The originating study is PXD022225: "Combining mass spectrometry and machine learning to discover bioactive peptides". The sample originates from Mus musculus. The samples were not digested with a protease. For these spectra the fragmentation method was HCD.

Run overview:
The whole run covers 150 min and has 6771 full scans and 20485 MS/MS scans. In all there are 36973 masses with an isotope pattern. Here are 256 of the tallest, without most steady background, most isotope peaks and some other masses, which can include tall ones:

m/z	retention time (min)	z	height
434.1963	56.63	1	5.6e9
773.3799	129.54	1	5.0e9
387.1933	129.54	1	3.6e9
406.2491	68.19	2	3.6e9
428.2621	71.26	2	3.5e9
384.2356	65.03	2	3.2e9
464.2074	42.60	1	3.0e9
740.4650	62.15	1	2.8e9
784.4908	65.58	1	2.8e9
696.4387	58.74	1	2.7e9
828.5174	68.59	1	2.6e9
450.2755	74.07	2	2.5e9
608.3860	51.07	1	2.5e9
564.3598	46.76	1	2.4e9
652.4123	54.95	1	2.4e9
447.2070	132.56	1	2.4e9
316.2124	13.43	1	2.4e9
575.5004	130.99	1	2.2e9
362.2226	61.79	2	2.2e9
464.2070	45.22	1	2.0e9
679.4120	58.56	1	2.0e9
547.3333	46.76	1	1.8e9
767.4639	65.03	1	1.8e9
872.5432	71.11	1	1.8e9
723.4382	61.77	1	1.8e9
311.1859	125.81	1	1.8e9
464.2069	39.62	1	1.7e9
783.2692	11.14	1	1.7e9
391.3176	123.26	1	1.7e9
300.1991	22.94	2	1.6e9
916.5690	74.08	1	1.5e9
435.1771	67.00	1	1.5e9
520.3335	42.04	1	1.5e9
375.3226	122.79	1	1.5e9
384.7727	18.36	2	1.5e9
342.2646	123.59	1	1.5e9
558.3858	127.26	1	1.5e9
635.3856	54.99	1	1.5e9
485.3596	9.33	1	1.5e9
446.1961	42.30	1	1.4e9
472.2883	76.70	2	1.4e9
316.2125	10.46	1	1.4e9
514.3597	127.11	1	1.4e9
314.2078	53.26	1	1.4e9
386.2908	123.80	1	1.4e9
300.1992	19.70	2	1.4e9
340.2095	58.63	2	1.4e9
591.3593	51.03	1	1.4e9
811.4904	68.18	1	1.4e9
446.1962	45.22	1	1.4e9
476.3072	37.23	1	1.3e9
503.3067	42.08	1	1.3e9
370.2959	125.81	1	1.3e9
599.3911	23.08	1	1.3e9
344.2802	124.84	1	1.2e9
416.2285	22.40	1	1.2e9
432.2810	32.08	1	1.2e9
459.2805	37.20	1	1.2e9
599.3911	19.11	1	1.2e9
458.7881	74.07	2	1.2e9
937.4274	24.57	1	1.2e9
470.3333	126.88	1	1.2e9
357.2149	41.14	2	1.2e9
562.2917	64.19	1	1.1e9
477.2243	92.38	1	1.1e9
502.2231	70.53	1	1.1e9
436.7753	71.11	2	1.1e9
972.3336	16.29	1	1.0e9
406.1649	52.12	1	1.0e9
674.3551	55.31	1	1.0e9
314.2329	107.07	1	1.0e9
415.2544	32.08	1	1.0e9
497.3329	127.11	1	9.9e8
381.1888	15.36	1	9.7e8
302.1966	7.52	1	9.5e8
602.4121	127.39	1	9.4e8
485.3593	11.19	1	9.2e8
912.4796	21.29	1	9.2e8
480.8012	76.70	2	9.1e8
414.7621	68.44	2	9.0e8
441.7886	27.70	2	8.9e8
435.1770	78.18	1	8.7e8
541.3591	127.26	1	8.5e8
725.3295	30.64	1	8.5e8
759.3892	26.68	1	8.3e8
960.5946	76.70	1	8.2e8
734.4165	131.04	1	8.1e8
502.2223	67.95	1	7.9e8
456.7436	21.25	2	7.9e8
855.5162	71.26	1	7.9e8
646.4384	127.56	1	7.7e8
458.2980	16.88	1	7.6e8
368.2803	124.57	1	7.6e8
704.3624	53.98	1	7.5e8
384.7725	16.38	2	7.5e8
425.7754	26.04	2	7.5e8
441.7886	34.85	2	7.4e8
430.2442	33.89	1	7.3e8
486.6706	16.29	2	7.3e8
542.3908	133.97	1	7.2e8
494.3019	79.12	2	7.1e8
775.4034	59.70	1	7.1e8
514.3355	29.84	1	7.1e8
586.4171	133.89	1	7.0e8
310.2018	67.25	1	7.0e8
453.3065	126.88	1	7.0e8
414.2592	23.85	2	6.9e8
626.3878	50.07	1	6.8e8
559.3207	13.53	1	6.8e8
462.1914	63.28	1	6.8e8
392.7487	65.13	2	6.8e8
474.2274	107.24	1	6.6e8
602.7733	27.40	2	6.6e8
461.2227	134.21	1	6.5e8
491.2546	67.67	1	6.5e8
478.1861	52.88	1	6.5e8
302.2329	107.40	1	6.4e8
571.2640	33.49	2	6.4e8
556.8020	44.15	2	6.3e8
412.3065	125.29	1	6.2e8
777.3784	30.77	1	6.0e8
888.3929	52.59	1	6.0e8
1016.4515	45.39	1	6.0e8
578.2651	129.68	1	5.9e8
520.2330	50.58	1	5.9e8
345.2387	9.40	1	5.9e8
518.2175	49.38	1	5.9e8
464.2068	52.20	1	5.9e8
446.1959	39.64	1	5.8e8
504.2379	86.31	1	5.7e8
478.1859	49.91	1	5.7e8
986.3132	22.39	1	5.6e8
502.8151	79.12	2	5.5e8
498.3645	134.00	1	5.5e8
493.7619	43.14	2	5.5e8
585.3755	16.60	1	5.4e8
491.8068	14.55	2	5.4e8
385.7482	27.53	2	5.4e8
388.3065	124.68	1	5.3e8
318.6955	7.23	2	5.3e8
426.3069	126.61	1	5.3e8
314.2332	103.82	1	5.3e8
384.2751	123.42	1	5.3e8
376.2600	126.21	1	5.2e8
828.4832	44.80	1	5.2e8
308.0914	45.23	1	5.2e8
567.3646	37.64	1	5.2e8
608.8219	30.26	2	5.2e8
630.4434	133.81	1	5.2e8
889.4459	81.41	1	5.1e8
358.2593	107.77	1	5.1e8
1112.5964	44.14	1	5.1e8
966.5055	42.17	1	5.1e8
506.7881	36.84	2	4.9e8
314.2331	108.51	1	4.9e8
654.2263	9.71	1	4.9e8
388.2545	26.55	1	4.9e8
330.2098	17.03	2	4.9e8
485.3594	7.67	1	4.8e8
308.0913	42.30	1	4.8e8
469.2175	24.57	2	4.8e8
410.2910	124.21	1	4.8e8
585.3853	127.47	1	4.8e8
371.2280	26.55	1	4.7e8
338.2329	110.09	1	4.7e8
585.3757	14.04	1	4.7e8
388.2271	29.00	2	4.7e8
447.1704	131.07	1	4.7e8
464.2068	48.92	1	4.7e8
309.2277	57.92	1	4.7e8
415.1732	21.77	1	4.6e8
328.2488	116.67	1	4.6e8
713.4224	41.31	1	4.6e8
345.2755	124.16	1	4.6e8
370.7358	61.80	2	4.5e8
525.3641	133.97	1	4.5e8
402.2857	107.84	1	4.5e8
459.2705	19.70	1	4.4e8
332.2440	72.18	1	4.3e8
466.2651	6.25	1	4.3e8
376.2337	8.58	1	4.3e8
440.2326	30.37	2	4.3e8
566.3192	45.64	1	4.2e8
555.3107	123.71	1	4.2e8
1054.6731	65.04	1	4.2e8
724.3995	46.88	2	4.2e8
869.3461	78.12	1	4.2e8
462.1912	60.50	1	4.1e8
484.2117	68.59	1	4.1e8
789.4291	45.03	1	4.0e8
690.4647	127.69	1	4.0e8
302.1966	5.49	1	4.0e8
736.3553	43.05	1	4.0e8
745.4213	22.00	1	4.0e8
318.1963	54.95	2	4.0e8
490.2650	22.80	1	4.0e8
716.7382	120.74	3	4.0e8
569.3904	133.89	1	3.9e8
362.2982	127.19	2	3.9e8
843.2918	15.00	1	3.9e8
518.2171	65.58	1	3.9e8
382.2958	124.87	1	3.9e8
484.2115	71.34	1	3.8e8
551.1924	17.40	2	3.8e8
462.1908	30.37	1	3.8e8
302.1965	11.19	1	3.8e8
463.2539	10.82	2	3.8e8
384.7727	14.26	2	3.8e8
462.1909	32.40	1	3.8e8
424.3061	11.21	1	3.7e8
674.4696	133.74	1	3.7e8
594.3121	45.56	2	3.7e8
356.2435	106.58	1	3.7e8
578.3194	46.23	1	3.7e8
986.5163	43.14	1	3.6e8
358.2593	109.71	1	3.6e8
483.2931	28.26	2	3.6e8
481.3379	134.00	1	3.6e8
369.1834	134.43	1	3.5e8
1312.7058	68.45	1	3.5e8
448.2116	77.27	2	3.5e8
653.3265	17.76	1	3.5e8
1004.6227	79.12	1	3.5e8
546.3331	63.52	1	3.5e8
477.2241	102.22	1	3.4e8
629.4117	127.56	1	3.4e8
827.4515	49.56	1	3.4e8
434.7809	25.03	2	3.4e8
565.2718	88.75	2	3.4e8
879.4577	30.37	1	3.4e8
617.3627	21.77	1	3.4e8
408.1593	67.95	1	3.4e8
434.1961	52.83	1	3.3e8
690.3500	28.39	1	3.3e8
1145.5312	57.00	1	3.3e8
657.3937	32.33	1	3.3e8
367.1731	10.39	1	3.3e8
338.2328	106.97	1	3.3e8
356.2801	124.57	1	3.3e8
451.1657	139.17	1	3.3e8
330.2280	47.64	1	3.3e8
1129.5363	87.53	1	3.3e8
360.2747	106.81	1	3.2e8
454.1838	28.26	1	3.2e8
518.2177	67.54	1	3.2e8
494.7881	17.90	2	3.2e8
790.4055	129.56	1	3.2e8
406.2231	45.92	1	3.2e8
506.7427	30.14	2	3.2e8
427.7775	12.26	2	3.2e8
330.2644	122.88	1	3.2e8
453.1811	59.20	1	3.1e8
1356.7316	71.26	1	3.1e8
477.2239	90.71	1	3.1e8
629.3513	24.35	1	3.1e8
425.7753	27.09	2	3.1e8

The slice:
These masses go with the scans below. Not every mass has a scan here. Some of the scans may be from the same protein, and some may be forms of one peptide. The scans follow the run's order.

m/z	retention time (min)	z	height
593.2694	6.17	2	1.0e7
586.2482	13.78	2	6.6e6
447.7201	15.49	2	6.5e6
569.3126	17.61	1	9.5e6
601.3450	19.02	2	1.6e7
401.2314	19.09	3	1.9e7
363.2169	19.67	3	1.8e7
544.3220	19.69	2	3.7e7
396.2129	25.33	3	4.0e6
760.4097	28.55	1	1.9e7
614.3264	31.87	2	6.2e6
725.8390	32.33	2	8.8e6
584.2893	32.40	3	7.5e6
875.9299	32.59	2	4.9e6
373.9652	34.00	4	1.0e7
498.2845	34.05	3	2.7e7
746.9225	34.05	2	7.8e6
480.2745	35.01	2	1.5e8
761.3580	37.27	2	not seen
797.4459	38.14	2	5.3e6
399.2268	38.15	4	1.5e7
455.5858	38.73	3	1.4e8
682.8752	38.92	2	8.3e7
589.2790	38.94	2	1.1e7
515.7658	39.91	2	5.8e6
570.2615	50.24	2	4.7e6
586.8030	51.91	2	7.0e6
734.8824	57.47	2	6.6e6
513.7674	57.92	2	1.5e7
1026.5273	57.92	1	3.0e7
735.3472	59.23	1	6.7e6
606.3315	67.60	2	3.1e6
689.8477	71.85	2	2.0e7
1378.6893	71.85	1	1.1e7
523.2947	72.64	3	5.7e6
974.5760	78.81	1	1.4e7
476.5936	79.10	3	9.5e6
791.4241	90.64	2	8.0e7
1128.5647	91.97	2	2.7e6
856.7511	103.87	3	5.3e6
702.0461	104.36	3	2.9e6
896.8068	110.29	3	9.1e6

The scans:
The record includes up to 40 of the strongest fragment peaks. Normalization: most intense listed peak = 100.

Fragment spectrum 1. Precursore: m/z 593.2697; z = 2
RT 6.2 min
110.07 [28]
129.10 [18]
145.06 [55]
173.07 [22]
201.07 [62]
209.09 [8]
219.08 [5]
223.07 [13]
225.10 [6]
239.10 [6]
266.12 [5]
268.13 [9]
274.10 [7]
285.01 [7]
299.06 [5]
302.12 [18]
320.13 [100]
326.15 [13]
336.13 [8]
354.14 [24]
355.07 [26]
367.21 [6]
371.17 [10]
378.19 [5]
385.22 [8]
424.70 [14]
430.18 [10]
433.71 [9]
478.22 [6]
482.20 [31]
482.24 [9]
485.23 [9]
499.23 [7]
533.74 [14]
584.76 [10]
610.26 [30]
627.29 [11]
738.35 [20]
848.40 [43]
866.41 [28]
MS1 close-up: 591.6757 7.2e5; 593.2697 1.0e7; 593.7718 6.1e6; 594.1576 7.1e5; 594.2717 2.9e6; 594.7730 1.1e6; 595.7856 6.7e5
Suggested sequence: [Acetyl]-SSHQQKQPCT (99%)
Protein: Cornifin-A (Sprr1a, Q62266) (or a close relative)
Peak labels: y3 (320.13) | int PC (201.07) | b7-H2O (848.40) | b4 (482.20) | b5 (610.26) | Imm-H (110.07) | b7 (866.41) | b3 (354.14) | int PC-CO (173.07) | b6 (738.35) | y3-H2O (302.12) | b7-H2O(2+) (424.70) | b9(2+) (533.74) | a3 (326.15) | y2 (223.07) | prec-NH3(2+) (584.76) | y4-H2O (430.18) | b7(2+) (433.71) | b8(2+) (482.24) | y8(2+) (485.23) | int QQK (385.22) | b3-H2O (336.13) | int SH (225.10) | int HQ (266.12)

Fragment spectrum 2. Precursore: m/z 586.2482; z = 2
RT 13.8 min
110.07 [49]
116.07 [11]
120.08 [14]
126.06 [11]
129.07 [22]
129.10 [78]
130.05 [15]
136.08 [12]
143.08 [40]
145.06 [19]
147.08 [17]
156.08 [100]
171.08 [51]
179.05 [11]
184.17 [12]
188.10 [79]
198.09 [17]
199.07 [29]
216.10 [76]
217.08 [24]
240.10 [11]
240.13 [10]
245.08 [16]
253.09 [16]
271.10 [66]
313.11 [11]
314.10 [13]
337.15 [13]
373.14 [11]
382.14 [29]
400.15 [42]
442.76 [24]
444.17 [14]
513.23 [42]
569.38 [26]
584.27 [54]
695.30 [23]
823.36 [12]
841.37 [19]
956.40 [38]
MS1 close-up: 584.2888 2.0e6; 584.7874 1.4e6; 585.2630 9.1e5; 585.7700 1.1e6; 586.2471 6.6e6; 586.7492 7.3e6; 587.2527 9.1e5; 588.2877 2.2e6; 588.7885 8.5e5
Suggested sequence: NTDEQALEDH (99%)
Protein: RNA-binding protein 3 (Rbm3, O89086)
Peak labels: y1 (156.08) | a2 (188.10) | b2 (216.10) | y2 (271.10) | y5 (584.27) | Imm-H (110.07) | y3 (400.15) | y4 (513.23) | y8 (956.40) | y3-H2O (382.14) | b2-NH3 (199.07) | int TD (217.08) | y6-NH3 (695.30) | y7 (841.37) | b2-H2O (198.09) | y2-H2O (253.09) | int DE (245.08) | int DEQA (444.17) | b3-NH3 (314.10) | y7-H2O (823.36) | b3-H2O (313.11) | int DEQ (373.14)

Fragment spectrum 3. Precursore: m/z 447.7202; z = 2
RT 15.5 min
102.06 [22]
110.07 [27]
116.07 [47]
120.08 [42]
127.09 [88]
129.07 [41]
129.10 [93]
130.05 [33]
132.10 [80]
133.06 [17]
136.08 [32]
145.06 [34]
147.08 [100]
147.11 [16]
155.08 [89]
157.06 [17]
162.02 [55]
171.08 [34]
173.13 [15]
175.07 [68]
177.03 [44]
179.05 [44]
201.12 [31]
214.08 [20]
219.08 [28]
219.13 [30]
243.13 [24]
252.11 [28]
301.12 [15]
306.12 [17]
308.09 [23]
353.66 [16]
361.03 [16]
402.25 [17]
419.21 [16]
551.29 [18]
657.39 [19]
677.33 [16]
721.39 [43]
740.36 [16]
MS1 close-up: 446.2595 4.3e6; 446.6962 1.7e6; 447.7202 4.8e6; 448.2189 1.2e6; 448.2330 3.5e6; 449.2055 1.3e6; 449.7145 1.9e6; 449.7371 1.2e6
Suggested sequence: GPVNHEEL (55%); something unlisted (45%)
Protein: Cyclin-dependent kinase inhibitor 1B (Cdkn1b, P46414), if the peptide is right
Peak labels: b2 (155.08) | a2 (127.09) | y1 (132.10) | Imm-H (110.07) | y2-H2O (243.13) | Imm-E (102.06) | y6 (740.36) | y7(2+) (419.21)

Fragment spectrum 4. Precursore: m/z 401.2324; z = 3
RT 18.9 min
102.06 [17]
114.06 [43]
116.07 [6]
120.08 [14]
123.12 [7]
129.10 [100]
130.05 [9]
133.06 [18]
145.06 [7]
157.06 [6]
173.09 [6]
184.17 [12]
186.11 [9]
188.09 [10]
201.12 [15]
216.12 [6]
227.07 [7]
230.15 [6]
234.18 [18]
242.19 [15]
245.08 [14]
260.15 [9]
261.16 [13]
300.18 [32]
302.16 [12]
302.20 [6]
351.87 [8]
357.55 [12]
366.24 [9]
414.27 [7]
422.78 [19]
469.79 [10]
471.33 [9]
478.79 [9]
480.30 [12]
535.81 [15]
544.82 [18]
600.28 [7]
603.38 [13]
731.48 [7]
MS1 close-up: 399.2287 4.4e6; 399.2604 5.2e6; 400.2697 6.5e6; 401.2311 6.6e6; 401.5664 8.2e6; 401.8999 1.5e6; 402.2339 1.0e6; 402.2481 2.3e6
Suggested sequence: [Acetyl]-AEDIKTKIKN (99%)
Protein: Cytochrome c oxidase subunit 6B1 (Cox6b1, P56391)
Peak labels: b1 (114.06) | y7(2+) (422.78) | y1 (133.06) | y9(2+) (544.82) | Imm-E (102.06) | y9-H2O(2+) (535.81) | y2 (261.16) | y5 (603.38) | y8(2+) (480.30) | y6(2+) (366.24) | int IKTK (471.33) | y6 (731.48) | y7-NH3(2+) (414.27) | y5(2+) (302.20)

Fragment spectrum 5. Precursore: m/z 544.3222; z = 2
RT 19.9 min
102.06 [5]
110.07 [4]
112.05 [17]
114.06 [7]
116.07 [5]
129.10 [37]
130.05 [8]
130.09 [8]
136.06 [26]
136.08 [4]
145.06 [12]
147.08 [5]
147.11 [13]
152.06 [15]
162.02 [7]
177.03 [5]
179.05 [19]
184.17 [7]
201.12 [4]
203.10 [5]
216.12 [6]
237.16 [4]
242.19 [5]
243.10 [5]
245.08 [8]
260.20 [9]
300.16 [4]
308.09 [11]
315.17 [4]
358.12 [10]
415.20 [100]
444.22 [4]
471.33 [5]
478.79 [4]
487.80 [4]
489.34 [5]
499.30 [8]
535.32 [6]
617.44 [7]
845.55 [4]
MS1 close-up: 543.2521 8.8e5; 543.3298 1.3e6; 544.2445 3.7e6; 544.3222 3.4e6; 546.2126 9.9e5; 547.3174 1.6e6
Compared with scan 4, this peptide measures about 114.05 Da lighter. The peaks in common include scan 4's b1. Moved by the same mass, divided by the ion's charge: scan 4's y2 to 147.11 (y1 here), y5 to 489.34 (y4 here), y6 to 617.44 (y5 here), y9(2+) to 487.80 (y8(2+) here).
Suggested sequence: [Acetyl]-AEDIKTKIK (99%)
Protein: Cytochrome c oxidase subunit 6B1 (Cox6b1, P56391)
Peak labels: y1-H2O (129.10) | y1 (147.11) | b3 (358.12) | y2 (260.20) | y1-NH3 (130.09) | y5 (617.44) | b1 (114.06) | prec-H2O(2+) (535.32) | y4 (489.34) | y2-H2O (242.19) | Imm-E (102.06) | b2 (243.10) | y4-H2O (471.33) | b5(2+) (300.16) | y8-H2O(2+) (478.79) | y8(2+) (487.80) | y7 (845.55)

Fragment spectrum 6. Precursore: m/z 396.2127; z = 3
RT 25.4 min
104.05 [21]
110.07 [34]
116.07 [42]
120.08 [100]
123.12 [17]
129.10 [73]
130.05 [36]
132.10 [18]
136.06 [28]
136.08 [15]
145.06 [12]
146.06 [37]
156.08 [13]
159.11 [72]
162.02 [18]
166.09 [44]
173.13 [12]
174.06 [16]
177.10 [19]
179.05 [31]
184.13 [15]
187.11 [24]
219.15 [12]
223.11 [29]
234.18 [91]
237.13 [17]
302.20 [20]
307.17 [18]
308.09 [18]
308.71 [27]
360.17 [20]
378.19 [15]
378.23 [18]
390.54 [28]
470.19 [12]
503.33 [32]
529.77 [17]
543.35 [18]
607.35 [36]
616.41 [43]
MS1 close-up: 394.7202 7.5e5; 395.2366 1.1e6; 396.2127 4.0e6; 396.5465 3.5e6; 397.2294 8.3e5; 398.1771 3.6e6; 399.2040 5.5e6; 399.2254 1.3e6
Suggested sequence: KDDQLKVHGF (90%)
Protein: Eukaryotic translation initiation factor 1 (Eif1, P48024)
Peak labels: Imm-F (120.08) | y1 (166.09) | Imm-H (110.07) | y2 (223.11) | prec-NH3(3+) (390.54) | y3 (360.17) | y9(2+) (529.77) | b4-NH3 (470.19)

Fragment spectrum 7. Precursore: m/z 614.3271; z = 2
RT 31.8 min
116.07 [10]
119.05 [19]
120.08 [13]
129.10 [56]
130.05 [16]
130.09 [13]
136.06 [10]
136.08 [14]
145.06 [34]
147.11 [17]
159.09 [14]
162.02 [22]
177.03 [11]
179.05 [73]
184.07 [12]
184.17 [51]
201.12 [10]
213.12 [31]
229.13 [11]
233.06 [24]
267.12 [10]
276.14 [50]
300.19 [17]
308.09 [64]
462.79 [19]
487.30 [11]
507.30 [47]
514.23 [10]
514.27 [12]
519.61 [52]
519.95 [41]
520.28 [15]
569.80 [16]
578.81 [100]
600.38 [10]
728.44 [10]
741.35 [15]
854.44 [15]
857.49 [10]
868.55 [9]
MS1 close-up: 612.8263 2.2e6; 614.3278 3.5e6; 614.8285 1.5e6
Suggested sequence: [Acetyl]-GDREQLLQRA (90%)
Protein: 14-3-3 protein eta (Ywhah, P68510)
Peak labels: y8(2+) (507.30) | b9(2+) (569.80) | b7 (854.44) | b6 (741.35) | y2-NH3 (229.13) | y4 (487.30) | y6 (728.44) | y7 (857.49) | y5 (600.38)

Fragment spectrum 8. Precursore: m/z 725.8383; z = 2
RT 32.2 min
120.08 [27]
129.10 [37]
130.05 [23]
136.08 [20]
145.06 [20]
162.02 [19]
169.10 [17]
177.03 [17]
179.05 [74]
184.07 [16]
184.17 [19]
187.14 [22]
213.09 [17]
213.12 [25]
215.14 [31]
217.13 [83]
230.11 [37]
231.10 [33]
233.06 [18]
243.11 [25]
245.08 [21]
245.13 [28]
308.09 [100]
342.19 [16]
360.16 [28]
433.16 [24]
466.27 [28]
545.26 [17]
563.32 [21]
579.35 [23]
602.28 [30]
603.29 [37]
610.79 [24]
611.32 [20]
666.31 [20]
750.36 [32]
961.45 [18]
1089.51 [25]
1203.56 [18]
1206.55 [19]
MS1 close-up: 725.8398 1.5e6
Suggested sequence: PFDSRFPNQNQT (99%)
Protein: Cytochrome c oxidase subunit 6B1 (Cox6b1, P56391)
Peak labels: a2 (217.13) | y2-H2O (230.11) | b5 (603.29) | y2-NH3 (231.10) | b6 (750.36) | b10(2+) (602.28) | b2 (245.13) | b3 (360.16) | Imm-F (120.08) | int NQ (243.11) | b9 (1089.51) | b11(2+) (666.31) | y10 (1206.55) | b10 (1203.56) | b8 (961.45) | b9(2+) (545.26)

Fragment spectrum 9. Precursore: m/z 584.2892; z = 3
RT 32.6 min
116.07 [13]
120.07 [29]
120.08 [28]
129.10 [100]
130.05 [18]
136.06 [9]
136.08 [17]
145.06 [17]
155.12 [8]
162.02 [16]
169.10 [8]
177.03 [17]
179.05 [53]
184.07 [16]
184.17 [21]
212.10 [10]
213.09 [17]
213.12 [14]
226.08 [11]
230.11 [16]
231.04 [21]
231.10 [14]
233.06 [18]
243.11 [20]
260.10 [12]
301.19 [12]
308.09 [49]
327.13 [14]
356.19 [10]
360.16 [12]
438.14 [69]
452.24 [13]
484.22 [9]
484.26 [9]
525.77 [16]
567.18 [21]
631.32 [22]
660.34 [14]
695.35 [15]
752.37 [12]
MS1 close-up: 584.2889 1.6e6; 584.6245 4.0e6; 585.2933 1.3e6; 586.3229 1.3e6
Against scan 8, the neutral mass is about 300.18 Da heavier. Shifted by that mass, divided by the ion's charge: scan 8's b3 to 660.34 (b6 here), b9(2+) to 695.35 (b12(2+) here), b10(2+) to 752.37 (b13(2+) here).
Suggested sequence: KTAPFDSRFPNQNQT (99%)
Protein: Cytochrome c oxidase subunit 6B1 (Cox6b1, P56391)
Peak labels: y1 (120.07) | Imm-F (120.08) | b11(2+) (631.32) | b9(2+) (525.77) | y2-H2O (230.11) | b12(2+) (695.35) | b2-NH3 (213.12) | b6 (660.34) | y2-NH3 (231.10) | b8(2+) (452.24) | b3 (301.19) | b13(2+) (752.37) | int PFD (360.16)

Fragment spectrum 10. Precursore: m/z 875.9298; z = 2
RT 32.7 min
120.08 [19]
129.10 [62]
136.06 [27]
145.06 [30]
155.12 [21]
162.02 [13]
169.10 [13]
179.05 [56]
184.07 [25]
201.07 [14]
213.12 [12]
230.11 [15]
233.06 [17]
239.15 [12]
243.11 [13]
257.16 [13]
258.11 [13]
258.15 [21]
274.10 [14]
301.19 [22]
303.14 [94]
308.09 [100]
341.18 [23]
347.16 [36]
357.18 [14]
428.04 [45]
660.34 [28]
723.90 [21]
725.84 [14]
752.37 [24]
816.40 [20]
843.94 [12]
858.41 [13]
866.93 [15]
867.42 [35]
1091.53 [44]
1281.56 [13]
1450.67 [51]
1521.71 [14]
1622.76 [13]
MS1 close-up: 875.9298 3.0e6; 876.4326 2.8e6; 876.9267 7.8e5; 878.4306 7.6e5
The same neutral mass as scan 9, at another charge and at about the same time. Recurring here: scan 9's b3, b6 and b13(2+).
Suggested sequence: KTAPFDSRFPNQNQT (90%)
Protein: Cytochrome c oxidase subunit 6B1 (Cox6b1, P56391)
Peak labels: y12 (1450.67) | y9 (1091.53) | prec-NH3(2+) (867.42) | b6 (660.34) | b13(2+) (752.37) | b3 (301.19) | b14(2+) (816.40) | Imm-F (120.08) | y2-H2O (230.11) | prec-H2O(2+) (866.93) | y13 (1521.71) | y12(2+) (725.84) | y14 (1622.76) | b2-NH3 (213.12)

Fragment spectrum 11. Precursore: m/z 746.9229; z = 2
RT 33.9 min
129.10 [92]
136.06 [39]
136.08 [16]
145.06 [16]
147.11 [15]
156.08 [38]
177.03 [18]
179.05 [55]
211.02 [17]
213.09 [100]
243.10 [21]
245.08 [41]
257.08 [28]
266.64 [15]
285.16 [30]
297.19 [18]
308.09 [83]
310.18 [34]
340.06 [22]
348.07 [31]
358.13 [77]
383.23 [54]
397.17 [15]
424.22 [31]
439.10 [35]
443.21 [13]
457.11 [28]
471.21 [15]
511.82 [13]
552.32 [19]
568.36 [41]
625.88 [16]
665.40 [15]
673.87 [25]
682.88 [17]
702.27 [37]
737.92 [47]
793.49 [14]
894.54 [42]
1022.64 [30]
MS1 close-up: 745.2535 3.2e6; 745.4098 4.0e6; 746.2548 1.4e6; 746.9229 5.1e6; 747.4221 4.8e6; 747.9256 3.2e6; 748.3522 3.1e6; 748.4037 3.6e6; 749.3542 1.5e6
Relative to scan 4, the neutral mass is about 291.16 Da heavier. Moved by the same mass, divided by the ion's charge: scan 4's y1 to 424.22 (y3 here), y2 to 552.32 (y4 here), y5 to 894.54 (y7 here), y6 to 1022.64 (y8 here), y6(2+) to 511.82 (y8(2+) here).
Suggested sequence: [Acetyl]-AEDIKTKIKNYK (99%)
Protein: Cytochrome c oxidase subunit 6B1 (Cox6b1, P56391)
Peak labels: y1-H2O (129.10) | b3 (358.13) | prec-H2O(2+) (737.92) | y7 (894.54) | y9(2+) (568.36) | y2 (310.18) | y3 (424.22) | y8 (1022.64) | b11(2+) (673.87) | b2 (243.10) | y4 (552.32) | Imm-Y (136.08) | y10(2+) (625.88) | y5 (665.40) | b4 (471.21) | y1 (147.11) | y6 (793.49) | a4 (443.21) | y8(2+) (511.82)

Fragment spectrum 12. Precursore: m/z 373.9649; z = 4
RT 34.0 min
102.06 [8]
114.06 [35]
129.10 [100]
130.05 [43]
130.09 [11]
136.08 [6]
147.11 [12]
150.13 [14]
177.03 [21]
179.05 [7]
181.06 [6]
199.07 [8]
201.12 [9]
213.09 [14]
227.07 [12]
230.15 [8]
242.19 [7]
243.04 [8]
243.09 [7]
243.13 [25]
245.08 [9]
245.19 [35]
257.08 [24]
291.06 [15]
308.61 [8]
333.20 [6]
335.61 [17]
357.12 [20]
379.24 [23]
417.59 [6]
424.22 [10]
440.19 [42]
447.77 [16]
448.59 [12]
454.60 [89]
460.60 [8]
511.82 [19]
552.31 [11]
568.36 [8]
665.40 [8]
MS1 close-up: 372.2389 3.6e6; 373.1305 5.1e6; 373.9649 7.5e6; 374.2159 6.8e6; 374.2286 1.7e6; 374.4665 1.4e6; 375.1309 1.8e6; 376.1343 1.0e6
Same neutral mass as scan 11, at another charge and at about the same time. Shared peaks include scan 11's y1, y3, y4, y5, y8(2+) and y9(2+).
Suggested sequence: [Acetyl]-AEDIKTKIKNYK (99%)
Protein: Cytochrome c oxidase subunit 6B1 (Cox6b1, P56391)
Peak labels: y1-H2O (129.10) | b1 (114.06) | y9(3+) (379.24) | y8(2+) (511.82) | y7(2+) (447.77) | y1 (147.11) | y1-NH3 (130.09) | y4 (552.31) | y3 (424.22) | Imm-E (102.06) | y5 (665.40) | y11(3+) (460.60) | y9(2+) (568.36) | Imm-Y (136.08) | y10(3+) (417.59) | y5(2+) (333.20)

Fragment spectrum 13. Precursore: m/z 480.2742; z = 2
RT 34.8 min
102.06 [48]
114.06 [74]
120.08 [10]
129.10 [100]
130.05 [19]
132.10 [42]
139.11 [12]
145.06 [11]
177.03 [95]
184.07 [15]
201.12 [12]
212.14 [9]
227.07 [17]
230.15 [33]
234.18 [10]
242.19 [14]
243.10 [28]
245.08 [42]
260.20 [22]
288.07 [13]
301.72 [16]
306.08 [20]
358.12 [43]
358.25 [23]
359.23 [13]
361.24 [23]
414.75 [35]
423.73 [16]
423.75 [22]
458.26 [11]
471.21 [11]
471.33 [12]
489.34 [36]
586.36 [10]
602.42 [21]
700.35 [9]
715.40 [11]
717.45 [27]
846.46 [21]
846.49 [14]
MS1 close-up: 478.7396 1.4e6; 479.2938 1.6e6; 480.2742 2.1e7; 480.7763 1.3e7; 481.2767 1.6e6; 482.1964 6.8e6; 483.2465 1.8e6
Relative to scan 5, this peptide measures about 128.10 Da lighter. Recurring here: scan 5's b1, b2 and b3. Shifted by that mass, divided by the ion's charge: that scan's y2 to 132.10 (y1 here), y4 to 361.24 (y3 here), y5 to 489.34 (y4 here), y7 to 717.45 (y6 here), y8(2+) to 423.75 (y7(2+) here).
Suggested sequence: [Acetyl]-AEDIKTKI (99%)
Protein: Cytochrome c oxidase subunit 6B1 (Cox6b1, P56391)
Peak labels: b1 (114.06) | Imm-E (102.06) | b3 (358.12) | y1 (132.10) | int ED (245.08) | y4 (489.34) | y7-H2O(2+) (414.75) | int KT (230.15) | b2 (243.10) | y6 (717.45) | y3 (361.24) | int KTK (358.25) | y7(2+) (423.75) | y2 (260.20) | y5 (602.42) | int ED-H2O (227.07) | y5(2+) (301.72) | y7 (846.49) | y2-H2O (242.19) | y6(2+) (359.23) | y4-H2O (471.33) | int DIKT (458.26) | b4 (471.21) | int KT-H2O (212.14) | b6 (700.35)

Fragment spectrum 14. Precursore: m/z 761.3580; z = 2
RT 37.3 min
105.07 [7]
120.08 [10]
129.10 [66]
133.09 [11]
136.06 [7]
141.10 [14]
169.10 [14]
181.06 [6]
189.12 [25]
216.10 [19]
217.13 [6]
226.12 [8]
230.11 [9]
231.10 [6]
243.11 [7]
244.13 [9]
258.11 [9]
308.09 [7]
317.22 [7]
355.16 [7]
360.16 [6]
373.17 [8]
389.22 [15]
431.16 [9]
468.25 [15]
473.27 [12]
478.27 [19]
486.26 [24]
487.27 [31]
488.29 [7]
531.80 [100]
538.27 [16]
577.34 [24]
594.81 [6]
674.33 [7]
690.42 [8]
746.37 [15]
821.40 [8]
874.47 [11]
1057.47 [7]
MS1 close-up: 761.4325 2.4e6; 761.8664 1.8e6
Suggested sequence: APFDSRFPNQNQT (90%)
Protein: Cytochrome c oxidase subunit 6B1 (Cox6b1, P56391)
Peak labels: b2 (169.10) | a2 (141.10) | Imm-F (120.08) | y2-H2O (230.11) | b7 (821.40) | b6 (674.33) | y2-NH3 (231.10)

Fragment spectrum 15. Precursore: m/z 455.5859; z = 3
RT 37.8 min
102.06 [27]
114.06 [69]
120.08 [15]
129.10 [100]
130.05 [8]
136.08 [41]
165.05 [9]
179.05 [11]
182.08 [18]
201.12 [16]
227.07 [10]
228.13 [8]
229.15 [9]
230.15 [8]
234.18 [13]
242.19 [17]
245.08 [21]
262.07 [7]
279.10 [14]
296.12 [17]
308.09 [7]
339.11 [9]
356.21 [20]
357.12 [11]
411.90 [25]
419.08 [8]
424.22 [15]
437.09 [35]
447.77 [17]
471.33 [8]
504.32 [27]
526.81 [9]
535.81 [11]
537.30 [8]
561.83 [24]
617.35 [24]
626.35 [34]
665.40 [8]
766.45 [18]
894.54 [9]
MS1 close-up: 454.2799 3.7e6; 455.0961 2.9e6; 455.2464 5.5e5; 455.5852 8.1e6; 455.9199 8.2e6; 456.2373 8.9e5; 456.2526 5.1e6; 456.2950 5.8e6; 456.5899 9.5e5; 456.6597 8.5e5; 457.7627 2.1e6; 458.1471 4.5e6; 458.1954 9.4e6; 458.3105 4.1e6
Against scan 12, the neutral mass is about 128.09 Da lighter. Shared peaks include that scan's b1. Moved by the same mass, divided by the ion's charge: scan 12's y3 to 296.12 (y2 here), y4 to 424.22 (y3 here), y5 to 537.30 (y4 here), y8(2+) to 447.77 (y7(2+) here), y9(2+) to 504.32 (y8(2+) here).
Suggested sequence: [Acetyl]-AEDIKTKIKNY (99%)
Protein: Cytochrome c oxidase subunit 6B1 (Cox6b1, P56391)
Peak labels: b1 (114.06) | Imm-Y (136.08) | y10(2+) (626.35) | Imm-E (102.06) | y8(2+) (504.32) | y9(2+) (561.83) | y10-H2O(2+) (617.35) | int ED (245.08) | y1 (182.08) | y6 (766.45) | y2 (296.12) | int IK (242.19) | y7(2+) (447.77) | y3 (424.22) | y2-NH3 (279.10) | int ED-H2O (227.07) | y7 (894.54) | int IKTK (471.33) | y4 (537.30) | y5 (665.40) | int KT (230.15)

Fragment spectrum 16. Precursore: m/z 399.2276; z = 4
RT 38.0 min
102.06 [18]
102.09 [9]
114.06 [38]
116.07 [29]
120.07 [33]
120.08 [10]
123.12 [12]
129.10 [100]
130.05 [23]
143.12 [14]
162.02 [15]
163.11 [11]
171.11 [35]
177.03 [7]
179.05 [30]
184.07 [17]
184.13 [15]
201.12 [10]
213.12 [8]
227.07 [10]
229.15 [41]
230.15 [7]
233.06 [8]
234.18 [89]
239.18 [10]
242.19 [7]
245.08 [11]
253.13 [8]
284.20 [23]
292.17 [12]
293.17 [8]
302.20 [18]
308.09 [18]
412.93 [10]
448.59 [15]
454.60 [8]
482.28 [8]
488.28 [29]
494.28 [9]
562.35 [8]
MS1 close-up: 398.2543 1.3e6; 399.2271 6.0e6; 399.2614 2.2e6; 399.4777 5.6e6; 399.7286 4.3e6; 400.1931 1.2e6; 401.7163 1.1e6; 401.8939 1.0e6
Relative to scan 12, the neutral mass is about 101.05 Da heavier. The peaks in common include scan 12's b1. Moved by the same mass, divided by the ion's charge: that scan's y8(2+) to 562.35 (y9(2+) here), y9(3+) to 412.93 (y10(3+) here), y11(3+) to 494.28 (y12(3+) here).
Suggested sequence: [Acetyl]-AEDIKTKIKNYKT (90%)
Protein: Cytochrome c oxidase subunit 6B1 (Cox6b1, P56391)
Peak labels: b1 (114.06) | y1 (120.07) | y2-NH3(2+) (116.07) | y1-H2O (102.06) | y10(3+) (412.93) | y12(3+) (494.28) | y9(2+) (562.35) | y2-H2O (230.15)

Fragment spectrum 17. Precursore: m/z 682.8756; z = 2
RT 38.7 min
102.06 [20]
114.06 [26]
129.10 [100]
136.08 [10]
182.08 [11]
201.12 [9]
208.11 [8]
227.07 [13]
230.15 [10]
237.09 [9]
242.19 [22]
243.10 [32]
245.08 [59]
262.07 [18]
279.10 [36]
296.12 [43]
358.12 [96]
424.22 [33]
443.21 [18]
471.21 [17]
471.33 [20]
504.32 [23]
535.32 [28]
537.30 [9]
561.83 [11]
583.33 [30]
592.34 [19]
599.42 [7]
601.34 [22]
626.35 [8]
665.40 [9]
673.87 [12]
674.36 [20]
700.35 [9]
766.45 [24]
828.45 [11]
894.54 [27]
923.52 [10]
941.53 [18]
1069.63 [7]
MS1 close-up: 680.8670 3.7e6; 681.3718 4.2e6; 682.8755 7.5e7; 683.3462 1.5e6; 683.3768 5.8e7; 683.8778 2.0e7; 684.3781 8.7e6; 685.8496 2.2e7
Same neutral mass as scan 15, in a different charge state. Shared peaks include scan 15's y3, y4, y5, y6, y7, y8(2+), y9(2+) and y10(2+).
Suggested sequence: [Acetyl]-AEDIKTKIKNY (99%)
Protein: Cytochrome c oxidase subunit 6B1 (Cox6b1, P56391)
Peak labels: b3 (358.12) | int ED (245.08) | y2 (296.12) | y2-NH3 (279.10) | y3 (424.22) | b2 (243.10) | b10-H2O(2+) (583.33) | b9(2+) (535.32) | y7 (894.54) | b1 (114.06) | y6 (766.45) | y8(2+) (504.32) | int IK (242.19) | int IKTK (471.33) | Imm-E (102.06) | prec-NH3(2+) (674.36) | b10(2+) (592.34) | b8 (941.53) | a4 (443.21) | b4 (471.21) | int ED-H2O (227.07) | prec-H2O(2+) (673.87) | y9(2+) (561.83) | y1 (182.08) | b7 (828.45) | Imm-Y (136.08) | b8-H2O (923.52) | int KT (230.15) | y5 (665.40) | y4 (537.30) | b6 (700.35) | y10(2+) (626.35) | b9 (1069.63)

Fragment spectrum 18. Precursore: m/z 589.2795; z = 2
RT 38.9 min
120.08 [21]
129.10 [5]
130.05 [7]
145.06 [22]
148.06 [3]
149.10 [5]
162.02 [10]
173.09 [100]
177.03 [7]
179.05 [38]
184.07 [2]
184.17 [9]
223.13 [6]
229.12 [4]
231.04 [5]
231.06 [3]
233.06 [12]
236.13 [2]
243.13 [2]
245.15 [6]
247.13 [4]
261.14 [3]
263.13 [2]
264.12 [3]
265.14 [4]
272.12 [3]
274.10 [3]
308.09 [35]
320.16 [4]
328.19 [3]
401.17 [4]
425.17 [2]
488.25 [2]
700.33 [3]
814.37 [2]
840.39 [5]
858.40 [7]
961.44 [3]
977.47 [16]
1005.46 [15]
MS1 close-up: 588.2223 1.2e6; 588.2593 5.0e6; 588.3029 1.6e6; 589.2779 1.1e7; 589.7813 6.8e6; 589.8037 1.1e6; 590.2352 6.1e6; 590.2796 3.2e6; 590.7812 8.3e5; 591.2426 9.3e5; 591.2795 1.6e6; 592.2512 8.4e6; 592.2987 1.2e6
Suggested sequence: DDRIAEGTFPG (85%); something unlisted (15%)
Protein: Cytochrome c oxidase subunit 6B1 (Cox6b1, P56391)
Peak labels: y2 (173.09) | Imm-F (120.08) | a9 (977.47) | b9 (1005.46) | b8 (858.40) | b8-H2O (840.39) | y3 (320.16) | b6 (700.33) | b2 (231.06)

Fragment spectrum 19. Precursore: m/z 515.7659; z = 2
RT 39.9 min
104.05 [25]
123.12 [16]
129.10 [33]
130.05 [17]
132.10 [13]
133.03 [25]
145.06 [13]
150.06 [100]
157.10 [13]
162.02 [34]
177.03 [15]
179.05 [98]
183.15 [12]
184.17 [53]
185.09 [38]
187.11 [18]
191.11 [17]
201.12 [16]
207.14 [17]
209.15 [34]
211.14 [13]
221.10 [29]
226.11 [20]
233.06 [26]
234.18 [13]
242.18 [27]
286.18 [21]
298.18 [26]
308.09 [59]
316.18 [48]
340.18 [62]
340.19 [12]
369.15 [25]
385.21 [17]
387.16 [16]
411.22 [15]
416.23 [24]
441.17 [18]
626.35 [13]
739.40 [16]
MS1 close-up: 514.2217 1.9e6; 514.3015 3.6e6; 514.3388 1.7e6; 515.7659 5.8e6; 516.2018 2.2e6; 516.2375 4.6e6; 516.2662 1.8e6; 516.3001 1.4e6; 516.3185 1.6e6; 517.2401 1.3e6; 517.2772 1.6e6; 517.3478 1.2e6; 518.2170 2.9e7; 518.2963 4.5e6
Suggested sequence: [Acetyl]-AASKPIEAAM (75%); something unlisted (25%)
Protein: Mitochondrial import receptor subunit TOM70 (Tomm70, Q9CZW5), if the peptide is right
Peak labels: y1 (150.06) | b2 (185.09) | y2 (221.10) | Imm-M (104.05) | b7 (739.40) | a2 (157.10)

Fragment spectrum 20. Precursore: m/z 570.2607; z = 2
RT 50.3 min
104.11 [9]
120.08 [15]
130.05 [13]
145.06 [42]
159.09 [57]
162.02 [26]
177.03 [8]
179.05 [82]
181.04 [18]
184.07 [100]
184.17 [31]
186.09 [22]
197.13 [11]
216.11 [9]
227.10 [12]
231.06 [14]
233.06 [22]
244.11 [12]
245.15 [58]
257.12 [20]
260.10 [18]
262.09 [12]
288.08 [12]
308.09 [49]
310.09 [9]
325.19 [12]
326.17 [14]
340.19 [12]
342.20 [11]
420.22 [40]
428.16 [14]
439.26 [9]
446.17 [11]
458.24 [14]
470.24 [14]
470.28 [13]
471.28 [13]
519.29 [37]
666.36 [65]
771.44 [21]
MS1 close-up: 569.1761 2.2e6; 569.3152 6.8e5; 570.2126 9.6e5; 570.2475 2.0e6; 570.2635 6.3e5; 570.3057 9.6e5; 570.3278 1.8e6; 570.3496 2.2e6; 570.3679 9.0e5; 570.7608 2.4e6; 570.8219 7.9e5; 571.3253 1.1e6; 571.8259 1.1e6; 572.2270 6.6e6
Suggested sequence: DDGWFVGTSR (99%)
Protein: Sorbin and SH3 domain-containing protein 1 (Sorbs1, Q62417) (or a close relative)
Peak labels: y6 (666.36) | Imm-W (159.09) | y4 (420.22) | y5 (519.29) | Imm-F (120.08) | b2 (231.06) | b3 (288.08)

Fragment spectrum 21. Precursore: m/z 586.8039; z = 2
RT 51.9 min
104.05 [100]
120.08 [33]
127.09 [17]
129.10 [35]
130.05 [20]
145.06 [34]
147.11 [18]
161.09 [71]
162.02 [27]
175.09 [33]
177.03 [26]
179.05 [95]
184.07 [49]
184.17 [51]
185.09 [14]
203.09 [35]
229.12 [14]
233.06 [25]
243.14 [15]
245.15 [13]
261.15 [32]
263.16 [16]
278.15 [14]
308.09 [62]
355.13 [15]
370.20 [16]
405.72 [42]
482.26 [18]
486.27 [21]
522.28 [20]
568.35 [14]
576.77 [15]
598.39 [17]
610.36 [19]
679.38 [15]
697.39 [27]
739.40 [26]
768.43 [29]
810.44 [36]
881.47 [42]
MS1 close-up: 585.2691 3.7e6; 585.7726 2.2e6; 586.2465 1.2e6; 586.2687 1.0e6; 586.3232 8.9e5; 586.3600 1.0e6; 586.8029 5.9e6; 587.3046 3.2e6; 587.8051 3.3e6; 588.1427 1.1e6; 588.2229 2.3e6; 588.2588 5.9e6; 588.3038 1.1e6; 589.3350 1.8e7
Suggested sequence: [Acetyl]-AASKPIEAAMAA (99%)
Protein: Mitochondrial import receptor subunit TOM70 (Tomm70, Q9CZW5)
Peak labels: Imm-M (104.05) | y2 (161.09) | b9 (881.47) | b8(2+) (405.72) | b8 (810.44) | b7 (739.40) | b6 (610.36) | int PIEAA (482.26) | b7(2+) (370.20) | b2 (185.09)

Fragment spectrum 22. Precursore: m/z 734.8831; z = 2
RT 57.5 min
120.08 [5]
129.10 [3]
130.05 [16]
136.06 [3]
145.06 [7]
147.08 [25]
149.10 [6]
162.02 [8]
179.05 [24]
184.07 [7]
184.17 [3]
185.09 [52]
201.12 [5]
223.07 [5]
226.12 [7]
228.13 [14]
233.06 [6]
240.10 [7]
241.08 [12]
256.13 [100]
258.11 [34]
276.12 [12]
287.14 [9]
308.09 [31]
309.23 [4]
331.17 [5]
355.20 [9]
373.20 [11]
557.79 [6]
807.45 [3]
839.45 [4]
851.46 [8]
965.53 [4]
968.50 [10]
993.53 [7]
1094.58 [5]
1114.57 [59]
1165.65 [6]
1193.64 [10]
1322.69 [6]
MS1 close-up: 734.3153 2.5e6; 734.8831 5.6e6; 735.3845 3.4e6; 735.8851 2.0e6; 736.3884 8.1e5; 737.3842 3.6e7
Suggested sequence: [Acetyl]-AAAVPQRAWTVEQ (99%)
Protein: Peptidyl-prolyl cis-trans isomerase FKBP3 (Fkbp3, Q62446)
Peak labels: b3 (256.13) | y9 (1114.57) | b2 (185.09) | y2-H2O (258.11) | y1 (147.08) | y1-NH3 (130.05) | a3 (228.13) | y2 (276.12) | b11 (1193.64) | b4 (355.20) | int PQ (226.12) | b9 (993.53) | a11 (1165.65) | b12 (1322.69) | y9(2+) (557.79) | int TV (201.12) | b10 (1094.58) | a9 (965.53) | b8 (807.45)

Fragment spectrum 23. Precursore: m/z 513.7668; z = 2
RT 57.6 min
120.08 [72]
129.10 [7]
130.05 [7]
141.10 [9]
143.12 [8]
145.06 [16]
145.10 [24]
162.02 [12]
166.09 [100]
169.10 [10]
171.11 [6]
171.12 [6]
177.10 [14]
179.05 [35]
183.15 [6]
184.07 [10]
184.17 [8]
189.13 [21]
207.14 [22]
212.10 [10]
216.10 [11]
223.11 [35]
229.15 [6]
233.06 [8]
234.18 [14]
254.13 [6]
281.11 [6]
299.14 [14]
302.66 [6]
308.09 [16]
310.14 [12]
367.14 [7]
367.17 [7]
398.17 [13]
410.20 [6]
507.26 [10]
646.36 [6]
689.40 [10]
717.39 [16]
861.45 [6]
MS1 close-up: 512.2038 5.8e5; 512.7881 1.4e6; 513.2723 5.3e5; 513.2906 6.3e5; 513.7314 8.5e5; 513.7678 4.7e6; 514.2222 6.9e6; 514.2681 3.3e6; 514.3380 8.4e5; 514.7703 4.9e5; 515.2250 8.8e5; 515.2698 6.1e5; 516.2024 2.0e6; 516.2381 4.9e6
Suggested sequence: APPSGPPISGF (99%)
Protein: Protein PRRC1 (Prrc1, Q3UPH1)
Peak labels: y1 (166.09) | Imm-F (120.08) | y2 (223.11) | int SG (145.06) | b8 (717.39) | y3 (310.14) | b6 (507.26) | a8 (689.40) | b2 (169.10) | a2 (141.10) | b5 (410.20) | b10 (861.45)

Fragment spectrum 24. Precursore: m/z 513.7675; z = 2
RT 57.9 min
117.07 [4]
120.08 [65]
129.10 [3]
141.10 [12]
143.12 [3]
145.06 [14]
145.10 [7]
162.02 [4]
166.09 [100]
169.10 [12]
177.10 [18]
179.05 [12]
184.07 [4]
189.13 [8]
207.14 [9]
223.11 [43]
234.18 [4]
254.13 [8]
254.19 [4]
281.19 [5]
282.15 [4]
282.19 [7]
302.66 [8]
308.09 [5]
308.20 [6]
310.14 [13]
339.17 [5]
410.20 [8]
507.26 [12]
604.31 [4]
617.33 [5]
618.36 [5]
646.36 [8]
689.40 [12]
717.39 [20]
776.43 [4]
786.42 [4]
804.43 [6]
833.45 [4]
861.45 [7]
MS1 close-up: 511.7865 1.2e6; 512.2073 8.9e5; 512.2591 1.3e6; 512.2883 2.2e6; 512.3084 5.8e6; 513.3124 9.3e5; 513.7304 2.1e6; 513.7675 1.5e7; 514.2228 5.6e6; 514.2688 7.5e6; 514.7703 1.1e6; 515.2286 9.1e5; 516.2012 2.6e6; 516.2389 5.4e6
Same precursor as scan 23 and at about the same time. Recurring here: scan 23's b2, b5, b6, b8, b10, y1, y2 and y3.
Suggested sequence: APPSGPPISGF (99%)
Protein: Protein PRRC1 (Prrc1, Q3UPH1)
Peak labels: y1 (166.09) | Imm-F (120.08) | y2 (223.11) | b8 (717.39) | int SG (145.06) | y3 (310.14) | b6 (507.26) | a8 (689.40) | b2 (169.10) | a2 (141.10) | b5 (410.20) | b10 (861.45) | b9 (804.43) | int PPI (308.20) | y6 (617.33) | int PPSG (339.17) | a9 (776.43) | int PPS (282.15) | b9-H2O (786.42) | b7 (604.31) | int SG-CO (117.07) | a10 (833.45)

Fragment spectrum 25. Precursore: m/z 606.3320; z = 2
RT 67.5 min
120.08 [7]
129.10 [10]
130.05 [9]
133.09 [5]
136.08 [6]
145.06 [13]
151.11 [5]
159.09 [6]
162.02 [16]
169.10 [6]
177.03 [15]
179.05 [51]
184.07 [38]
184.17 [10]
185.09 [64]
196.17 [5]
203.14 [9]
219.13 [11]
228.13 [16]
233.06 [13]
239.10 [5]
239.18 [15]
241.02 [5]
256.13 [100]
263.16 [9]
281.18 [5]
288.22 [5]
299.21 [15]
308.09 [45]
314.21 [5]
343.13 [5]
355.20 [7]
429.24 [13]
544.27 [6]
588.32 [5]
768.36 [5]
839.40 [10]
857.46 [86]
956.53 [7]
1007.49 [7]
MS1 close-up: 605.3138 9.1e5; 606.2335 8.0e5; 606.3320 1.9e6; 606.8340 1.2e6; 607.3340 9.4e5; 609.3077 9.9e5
Relative to scan 22, the neutral mass is about 257.10 Da lighter. Shared peaks include that scan's b2, b3 and b4. Shifted by that mass, divided by the ion's charge: scan 22's y9 to 857.46 (y7 here), y9(2+) to 429.24 (y7(2+) here).
Suggested sequence: [Acetyl]-AAAVPQRAWTV (90%)
Protein: Peptidyl-prolyl cis-trans isomerase FKBP3 (Fkbp3, Q62446)
Peak labels: b3 (256.13) | y7 (857.46) | b2 (185.09) | a3 (228.13) | y7(2+) (429.24) | y2 (219.13) | y8 (956.53) | b4 (355.20) | Imm-W (159.09)

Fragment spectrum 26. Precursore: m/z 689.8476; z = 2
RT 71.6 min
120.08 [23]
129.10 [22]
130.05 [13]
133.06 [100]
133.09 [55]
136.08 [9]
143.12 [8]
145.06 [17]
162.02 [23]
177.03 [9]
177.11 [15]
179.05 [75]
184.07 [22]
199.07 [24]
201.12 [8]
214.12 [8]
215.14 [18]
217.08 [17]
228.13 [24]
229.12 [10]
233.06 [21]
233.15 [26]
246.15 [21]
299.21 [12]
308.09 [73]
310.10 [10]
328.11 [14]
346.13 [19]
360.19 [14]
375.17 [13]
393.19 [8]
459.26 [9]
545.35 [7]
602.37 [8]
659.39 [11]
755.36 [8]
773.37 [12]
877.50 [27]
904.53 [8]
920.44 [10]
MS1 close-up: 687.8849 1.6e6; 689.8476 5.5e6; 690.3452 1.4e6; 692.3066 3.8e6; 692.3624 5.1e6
Suggested sequence: [Acetyl]-SSEEGKLFVGGLN (99%)
Protein: RNA-binding protein 3 (Rbm3, O89086)
Peak labels: y1 (133.06) | b2-H2O (199.07) | y2-H2O (228.13) | Imm-F (120.08) | y2 (246.15) | b3 (346.13) | b2 (217.08) | y4 (360.19) | b3-H2O (328.11) | b1 (130.05) | b7 (773.37) | int GKL (299.21) | y2-NH3 (229.12) | b8 (920.44) | y5 (459.26) | int VGG (214.12) | y9 (904.53) | b7-H2O (755.36)

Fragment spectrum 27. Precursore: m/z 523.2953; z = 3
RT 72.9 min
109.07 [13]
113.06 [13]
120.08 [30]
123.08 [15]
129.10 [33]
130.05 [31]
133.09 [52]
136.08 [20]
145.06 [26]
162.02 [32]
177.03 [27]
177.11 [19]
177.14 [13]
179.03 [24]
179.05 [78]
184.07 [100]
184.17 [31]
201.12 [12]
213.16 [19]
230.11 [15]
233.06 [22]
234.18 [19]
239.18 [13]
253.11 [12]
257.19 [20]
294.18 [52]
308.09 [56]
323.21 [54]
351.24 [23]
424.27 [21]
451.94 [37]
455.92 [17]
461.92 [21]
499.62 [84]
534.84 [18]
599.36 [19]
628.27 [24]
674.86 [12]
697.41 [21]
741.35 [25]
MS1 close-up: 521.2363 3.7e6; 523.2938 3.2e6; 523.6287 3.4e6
Suggested sequence: [Acetyl]-GDREQLLQRARLA (90%)
Protein: 14-3-3 protein eta (Ywhah, P68510)
Peak labels: y11(3+) (451.94) | b6 (741.35) | b5 (628.27) | y6-NH3 (697.41) | y10(2+) (599.36) | y9(2+) (534.84) | b11-NH3(2+) (674.86)

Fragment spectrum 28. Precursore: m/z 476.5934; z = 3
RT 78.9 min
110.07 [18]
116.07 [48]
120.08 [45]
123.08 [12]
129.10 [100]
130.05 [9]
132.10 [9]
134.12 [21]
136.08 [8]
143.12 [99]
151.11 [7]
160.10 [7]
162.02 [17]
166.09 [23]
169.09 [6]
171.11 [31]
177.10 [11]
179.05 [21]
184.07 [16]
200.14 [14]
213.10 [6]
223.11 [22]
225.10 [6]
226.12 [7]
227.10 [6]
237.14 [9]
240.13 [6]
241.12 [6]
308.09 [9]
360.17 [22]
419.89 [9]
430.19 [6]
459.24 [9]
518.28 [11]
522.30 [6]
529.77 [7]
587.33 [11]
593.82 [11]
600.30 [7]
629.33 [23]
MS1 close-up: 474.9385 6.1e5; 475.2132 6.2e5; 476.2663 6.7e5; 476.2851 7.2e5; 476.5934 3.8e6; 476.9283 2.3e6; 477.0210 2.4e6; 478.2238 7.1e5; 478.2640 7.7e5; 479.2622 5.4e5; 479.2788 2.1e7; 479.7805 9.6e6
Against scan 6, this peptide measures about 241.14 Da heavier. The peaks in common include that scan's y1, y2, y3 and y9(2+).
Suggested sequence: GLAKDDQLKVHGF (99%)
Protein: Eukaryotic translation initiation factor 1 (Eif1, P48024)
Peak labels: a2 (143.12) | Imm-F (120.08) | b2 (171.11) | y1 (166.09) | y11(2+) (629.33) | y2 (223.11) | y3 (360.17) | Imm-H (110.07) | int AK (200.14) | y5 (587.33) | y10(2+) (593.82) | y4 (459.24) | int VH (237.14) | y11(3+) (419.89) | b6 (600.30) | y9(2+) (529.77) | int AKDD (430.19)

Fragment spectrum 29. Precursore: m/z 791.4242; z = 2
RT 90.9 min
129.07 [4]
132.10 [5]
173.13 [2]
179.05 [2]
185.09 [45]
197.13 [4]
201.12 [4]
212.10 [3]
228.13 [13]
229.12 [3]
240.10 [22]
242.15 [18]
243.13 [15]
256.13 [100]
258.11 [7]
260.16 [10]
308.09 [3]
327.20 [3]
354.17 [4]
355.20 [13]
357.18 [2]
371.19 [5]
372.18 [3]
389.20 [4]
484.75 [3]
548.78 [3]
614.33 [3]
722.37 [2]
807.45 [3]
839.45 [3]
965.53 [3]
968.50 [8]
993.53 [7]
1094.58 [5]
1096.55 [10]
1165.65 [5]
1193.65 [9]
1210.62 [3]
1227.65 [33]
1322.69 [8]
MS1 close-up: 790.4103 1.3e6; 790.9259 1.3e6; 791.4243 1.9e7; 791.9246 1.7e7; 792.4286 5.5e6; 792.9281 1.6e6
Compared with scan 22, this peptide measures about 113.08 Da heavier. The peaks in common include scan 22's b2, b3, b4, b8, b9, b10, b11 and b12. Moved by the same mass, divided by the ion's charge: that scan's y1 to 260.16 (y2 here), y2 to 389.20 (y3 here), y9 to 1227.65 (y10 here), y9(2+) to 614.33 (y10(2+) here).
Suggested sequence: [Acetyl]-AAAVPQRAWTVEQL (99%)
Protein: Peptidyl-prolyl cis-trans isomerase FKBP3 (Fkbp3, Q62446)
Peak labels: b3 (256.13) | b2 (185.09) | y10 (1227.65) | int EQ-H2O (240.10) | y2-H2O (242.15) | y2-NH3 (243.13) | b4 (355.20) | a3 (228.13) | y2 (260.16) | b11 (1193.65) | b12 (1322.69) | b9 (993.53) | int EQ (258.11) | y3-H2O (371.19) | a11 (1165.65) | b10 (1094.58) | y1 (132.10) | y3 (389.20) | int TV (201.12) | int VP (197.13) | y3-NH3 (372.18) | b8 (807.45) | y10-NH3 (1210.62) | a4 (327.20) | y10(2+) (614.33) | a9 (965.53) | int VE (229.12) | int TV-CO (173.13) | int VEQ (357.18)

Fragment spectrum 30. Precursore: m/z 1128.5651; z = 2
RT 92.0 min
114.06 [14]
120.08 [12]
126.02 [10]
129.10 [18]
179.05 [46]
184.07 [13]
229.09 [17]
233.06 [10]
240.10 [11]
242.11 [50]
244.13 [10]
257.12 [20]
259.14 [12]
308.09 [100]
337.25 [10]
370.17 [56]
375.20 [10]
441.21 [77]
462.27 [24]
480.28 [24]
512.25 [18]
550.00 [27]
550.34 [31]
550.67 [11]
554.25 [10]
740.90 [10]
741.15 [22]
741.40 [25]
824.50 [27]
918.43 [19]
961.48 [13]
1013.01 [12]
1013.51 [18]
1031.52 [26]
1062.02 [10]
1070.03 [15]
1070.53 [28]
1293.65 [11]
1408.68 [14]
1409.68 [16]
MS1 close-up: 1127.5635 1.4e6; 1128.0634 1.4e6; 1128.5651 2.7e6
Suggested sequence: unassigned

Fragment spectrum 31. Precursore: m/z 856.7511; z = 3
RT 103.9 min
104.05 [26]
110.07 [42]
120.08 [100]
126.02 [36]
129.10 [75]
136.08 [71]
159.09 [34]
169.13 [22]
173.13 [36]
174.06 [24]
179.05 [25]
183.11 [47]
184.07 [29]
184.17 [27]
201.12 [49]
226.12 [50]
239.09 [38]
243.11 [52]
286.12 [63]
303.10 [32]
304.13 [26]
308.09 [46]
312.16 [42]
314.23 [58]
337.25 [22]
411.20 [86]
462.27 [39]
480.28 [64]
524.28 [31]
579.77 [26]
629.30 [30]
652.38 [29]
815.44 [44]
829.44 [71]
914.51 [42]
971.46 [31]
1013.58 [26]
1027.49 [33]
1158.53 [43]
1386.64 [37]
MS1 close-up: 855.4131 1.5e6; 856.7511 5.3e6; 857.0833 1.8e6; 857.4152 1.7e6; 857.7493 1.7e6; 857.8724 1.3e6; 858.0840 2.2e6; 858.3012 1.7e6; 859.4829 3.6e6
Suggested sequence: LSCYGDSGQPVDWFVVYKLPAHS (90%)
Protein: Deoxyribonuclease-2-alpha (Dnase2, P56542)
Peak labels: Imm-F (120.08) | y4 (411.20) | Imm-Y (136.08) | y14(2+) (829.44) | b3-H2O (286.12) | y2 (243.11) | int QP (226.12) | b2 (201.12) | b2-H2O (183.11) | y7 (815.44) | int PVD (312.16) | Imm-H (110.07) | y8 (914.51) | a2 (173.13) | Imm-W (159.09) | y5 (524.28) | y6 (652.38) | y9 (1013.58) | b3 (304.13)

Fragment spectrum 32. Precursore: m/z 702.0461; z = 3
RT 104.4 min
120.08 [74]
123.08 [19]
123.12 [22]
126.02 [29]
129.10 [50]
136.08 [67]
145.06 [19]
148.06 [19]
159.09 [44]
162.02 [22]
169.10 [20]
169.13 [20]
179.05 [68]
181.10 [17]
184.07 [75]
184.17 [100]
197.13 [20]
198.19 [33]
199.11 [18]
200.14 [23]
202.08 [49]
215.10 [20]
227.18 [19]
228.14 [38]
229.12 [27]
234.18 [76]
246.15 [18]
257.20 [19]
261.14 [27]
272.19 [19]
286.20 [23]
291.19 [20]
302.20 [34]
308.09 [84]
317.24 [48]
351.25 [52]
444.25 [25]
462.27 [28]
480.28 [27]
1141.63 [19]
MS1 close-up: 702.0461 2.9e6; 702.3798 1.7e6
Suggested sequence: no reliable match

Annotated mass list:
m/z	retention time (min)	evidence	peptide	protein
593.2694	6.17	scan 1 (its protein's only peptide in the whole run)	[Acetyl]-SSHQQKQPCT	Sprr1a (or a close relative) (rests on one peptide)
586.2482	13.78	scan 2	NTDEQALEDH	Rbm3
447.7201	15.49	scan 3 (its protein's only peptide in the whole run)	GPVNHEEL (uncertain)	Cdkn1b, if the peptide is right (rests on one peptide)
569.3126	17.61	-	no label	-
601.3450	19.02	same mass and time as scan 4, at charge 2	[Acetyl]-AEDIKTKIKN	Cox6b1
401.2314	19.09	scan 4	[Acetyl]-AEDIKTKIKN	Cox6b1
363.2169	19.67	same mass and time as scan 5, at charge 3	[Acetyl]-AEDIKTKIK	Cox6b1
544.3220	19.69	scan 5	[Acetyl]-AEDIKTKIK	Cox6b1
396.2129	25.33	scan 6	KDDQLKVHGF	Eif1
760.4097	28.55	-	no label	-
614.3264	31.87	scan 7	[Acetyl]-GDREQLLQRA	Ywhah
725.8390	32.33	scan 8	PFDSRFPNQNQT	Cox6b1
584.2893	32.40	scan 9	KTAPFDSRFPNQNQT	Cox6b1
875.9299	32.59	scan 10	KTAPFDSRFPNQNQT	Cox6b1
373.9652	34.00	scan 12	[Acetyl]-AEDIKTKIKNYK	Cox6b1
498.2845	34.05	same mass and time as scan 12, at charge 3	[Acetyl]-AEDIKTKIKNYK	Cox6b1
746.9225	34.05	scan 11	[Acetyl]-AEDIKTKIKNYK	Cox6b1
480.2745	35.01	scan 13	[Acetyl]-AEDIKTKI	Cox6b1
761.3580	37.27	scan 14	APFDSRFPNQNQT	Cox6b1
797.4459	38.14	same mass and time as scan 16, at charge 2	[Acetyl]-AEDIKTKIKNYKT	Cox6b1
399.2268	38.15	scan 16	[Acetyl]-AEDIKTKIKNYKT	Cox6b1
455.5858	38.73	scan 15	[Acetyl]-AEDIKTKIKNY	Cox6b1
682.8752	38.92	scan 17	[Acetyl]-AEDIKTKIKNY	Cox6b1
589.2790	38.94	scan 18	DDRIAEGTFPG	Cox6b1
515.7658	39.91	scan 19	[Acetyl]-AASKPIEAAM (uncertain)	Tomm70, if the peptide is right
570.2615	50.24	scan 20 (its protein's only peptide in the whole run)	DDGWFVGTSR	Sorbs1 (or a close relative) (rests on one peptide)
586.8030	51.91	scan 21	[Acetyl]-AASKPIEAAMAA	Tomm70
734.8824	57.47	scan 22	[Acetyl]-AAAVPQRAWTVEQ	Fkbp3
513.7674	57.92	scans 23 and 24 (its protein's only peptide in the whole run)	APPSGPPISGF	Prrc1 (rests on one peptide)
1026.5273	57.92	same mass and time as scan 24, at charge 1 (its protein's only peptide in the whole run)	APPSGPPISGF	Prrc1 (rests on one peptide)
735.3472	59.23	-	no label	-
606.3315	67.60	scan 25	[Acetyl]-AAAVPQRAWTV	Fkbp3
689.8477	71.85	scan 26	[Acetyl]-SSEEGKLFVGGLN	Rbm3
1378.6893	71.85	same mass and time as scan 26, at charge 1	[Acetyl]-SSEEGKLFVGGLN	Rbm3
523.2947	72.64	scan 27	[Acetyl]-GDREQLLQRARLA	Ywhah
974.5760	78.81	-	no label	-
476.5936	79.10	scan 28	GLAKDDQLKVHGF	Eif1
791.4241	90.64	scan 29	[Acetyl]-AAAVPQRAWTVEQL	Fkbp3
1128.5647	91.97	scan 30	no label	-
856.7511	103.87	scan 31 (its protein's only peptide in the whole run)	LSCYGDSGQPVDWFVVYKLPAHS	Dnase2 (rests on one peptide)
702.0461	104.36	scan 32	no label	-
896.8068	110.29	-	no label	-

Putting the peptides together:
- Scans 2 and 26: 2 peptides of RNA-binding protein 3 (Rbm3, O89086). These scans cover residues 2-14 and 16-25 of its 153 residues.
- Scans 4, 5, 8, 9, 10, 11, 12, 13, 14, 15, 16, 17 and 18: 10 peptides of Cytochrome c oxidase subunit 6B1 (Cox6b1, P56391). These scans cover residues 2-27 and 74-84 of its 86 residues.
- Scans 6 and 28: 2 peptides of Eukaryotic translation initiation factor 1 (Eif1, P48024). These scans cover residues 101-113 of its 113 residues.
- Scans 7 and 27: 2 peptides of 14-3-3 protein eta (Ywhah, P68510). These scans cover residues 2-14 of its 246 residues.
- Scans 22, 25 and 29: 3 peptides of Peptidyl-prolyl cis-trans isomerase FKBP3 (Fkbp3, Q62446). These scans cover residues 2-15 of its 224 residues.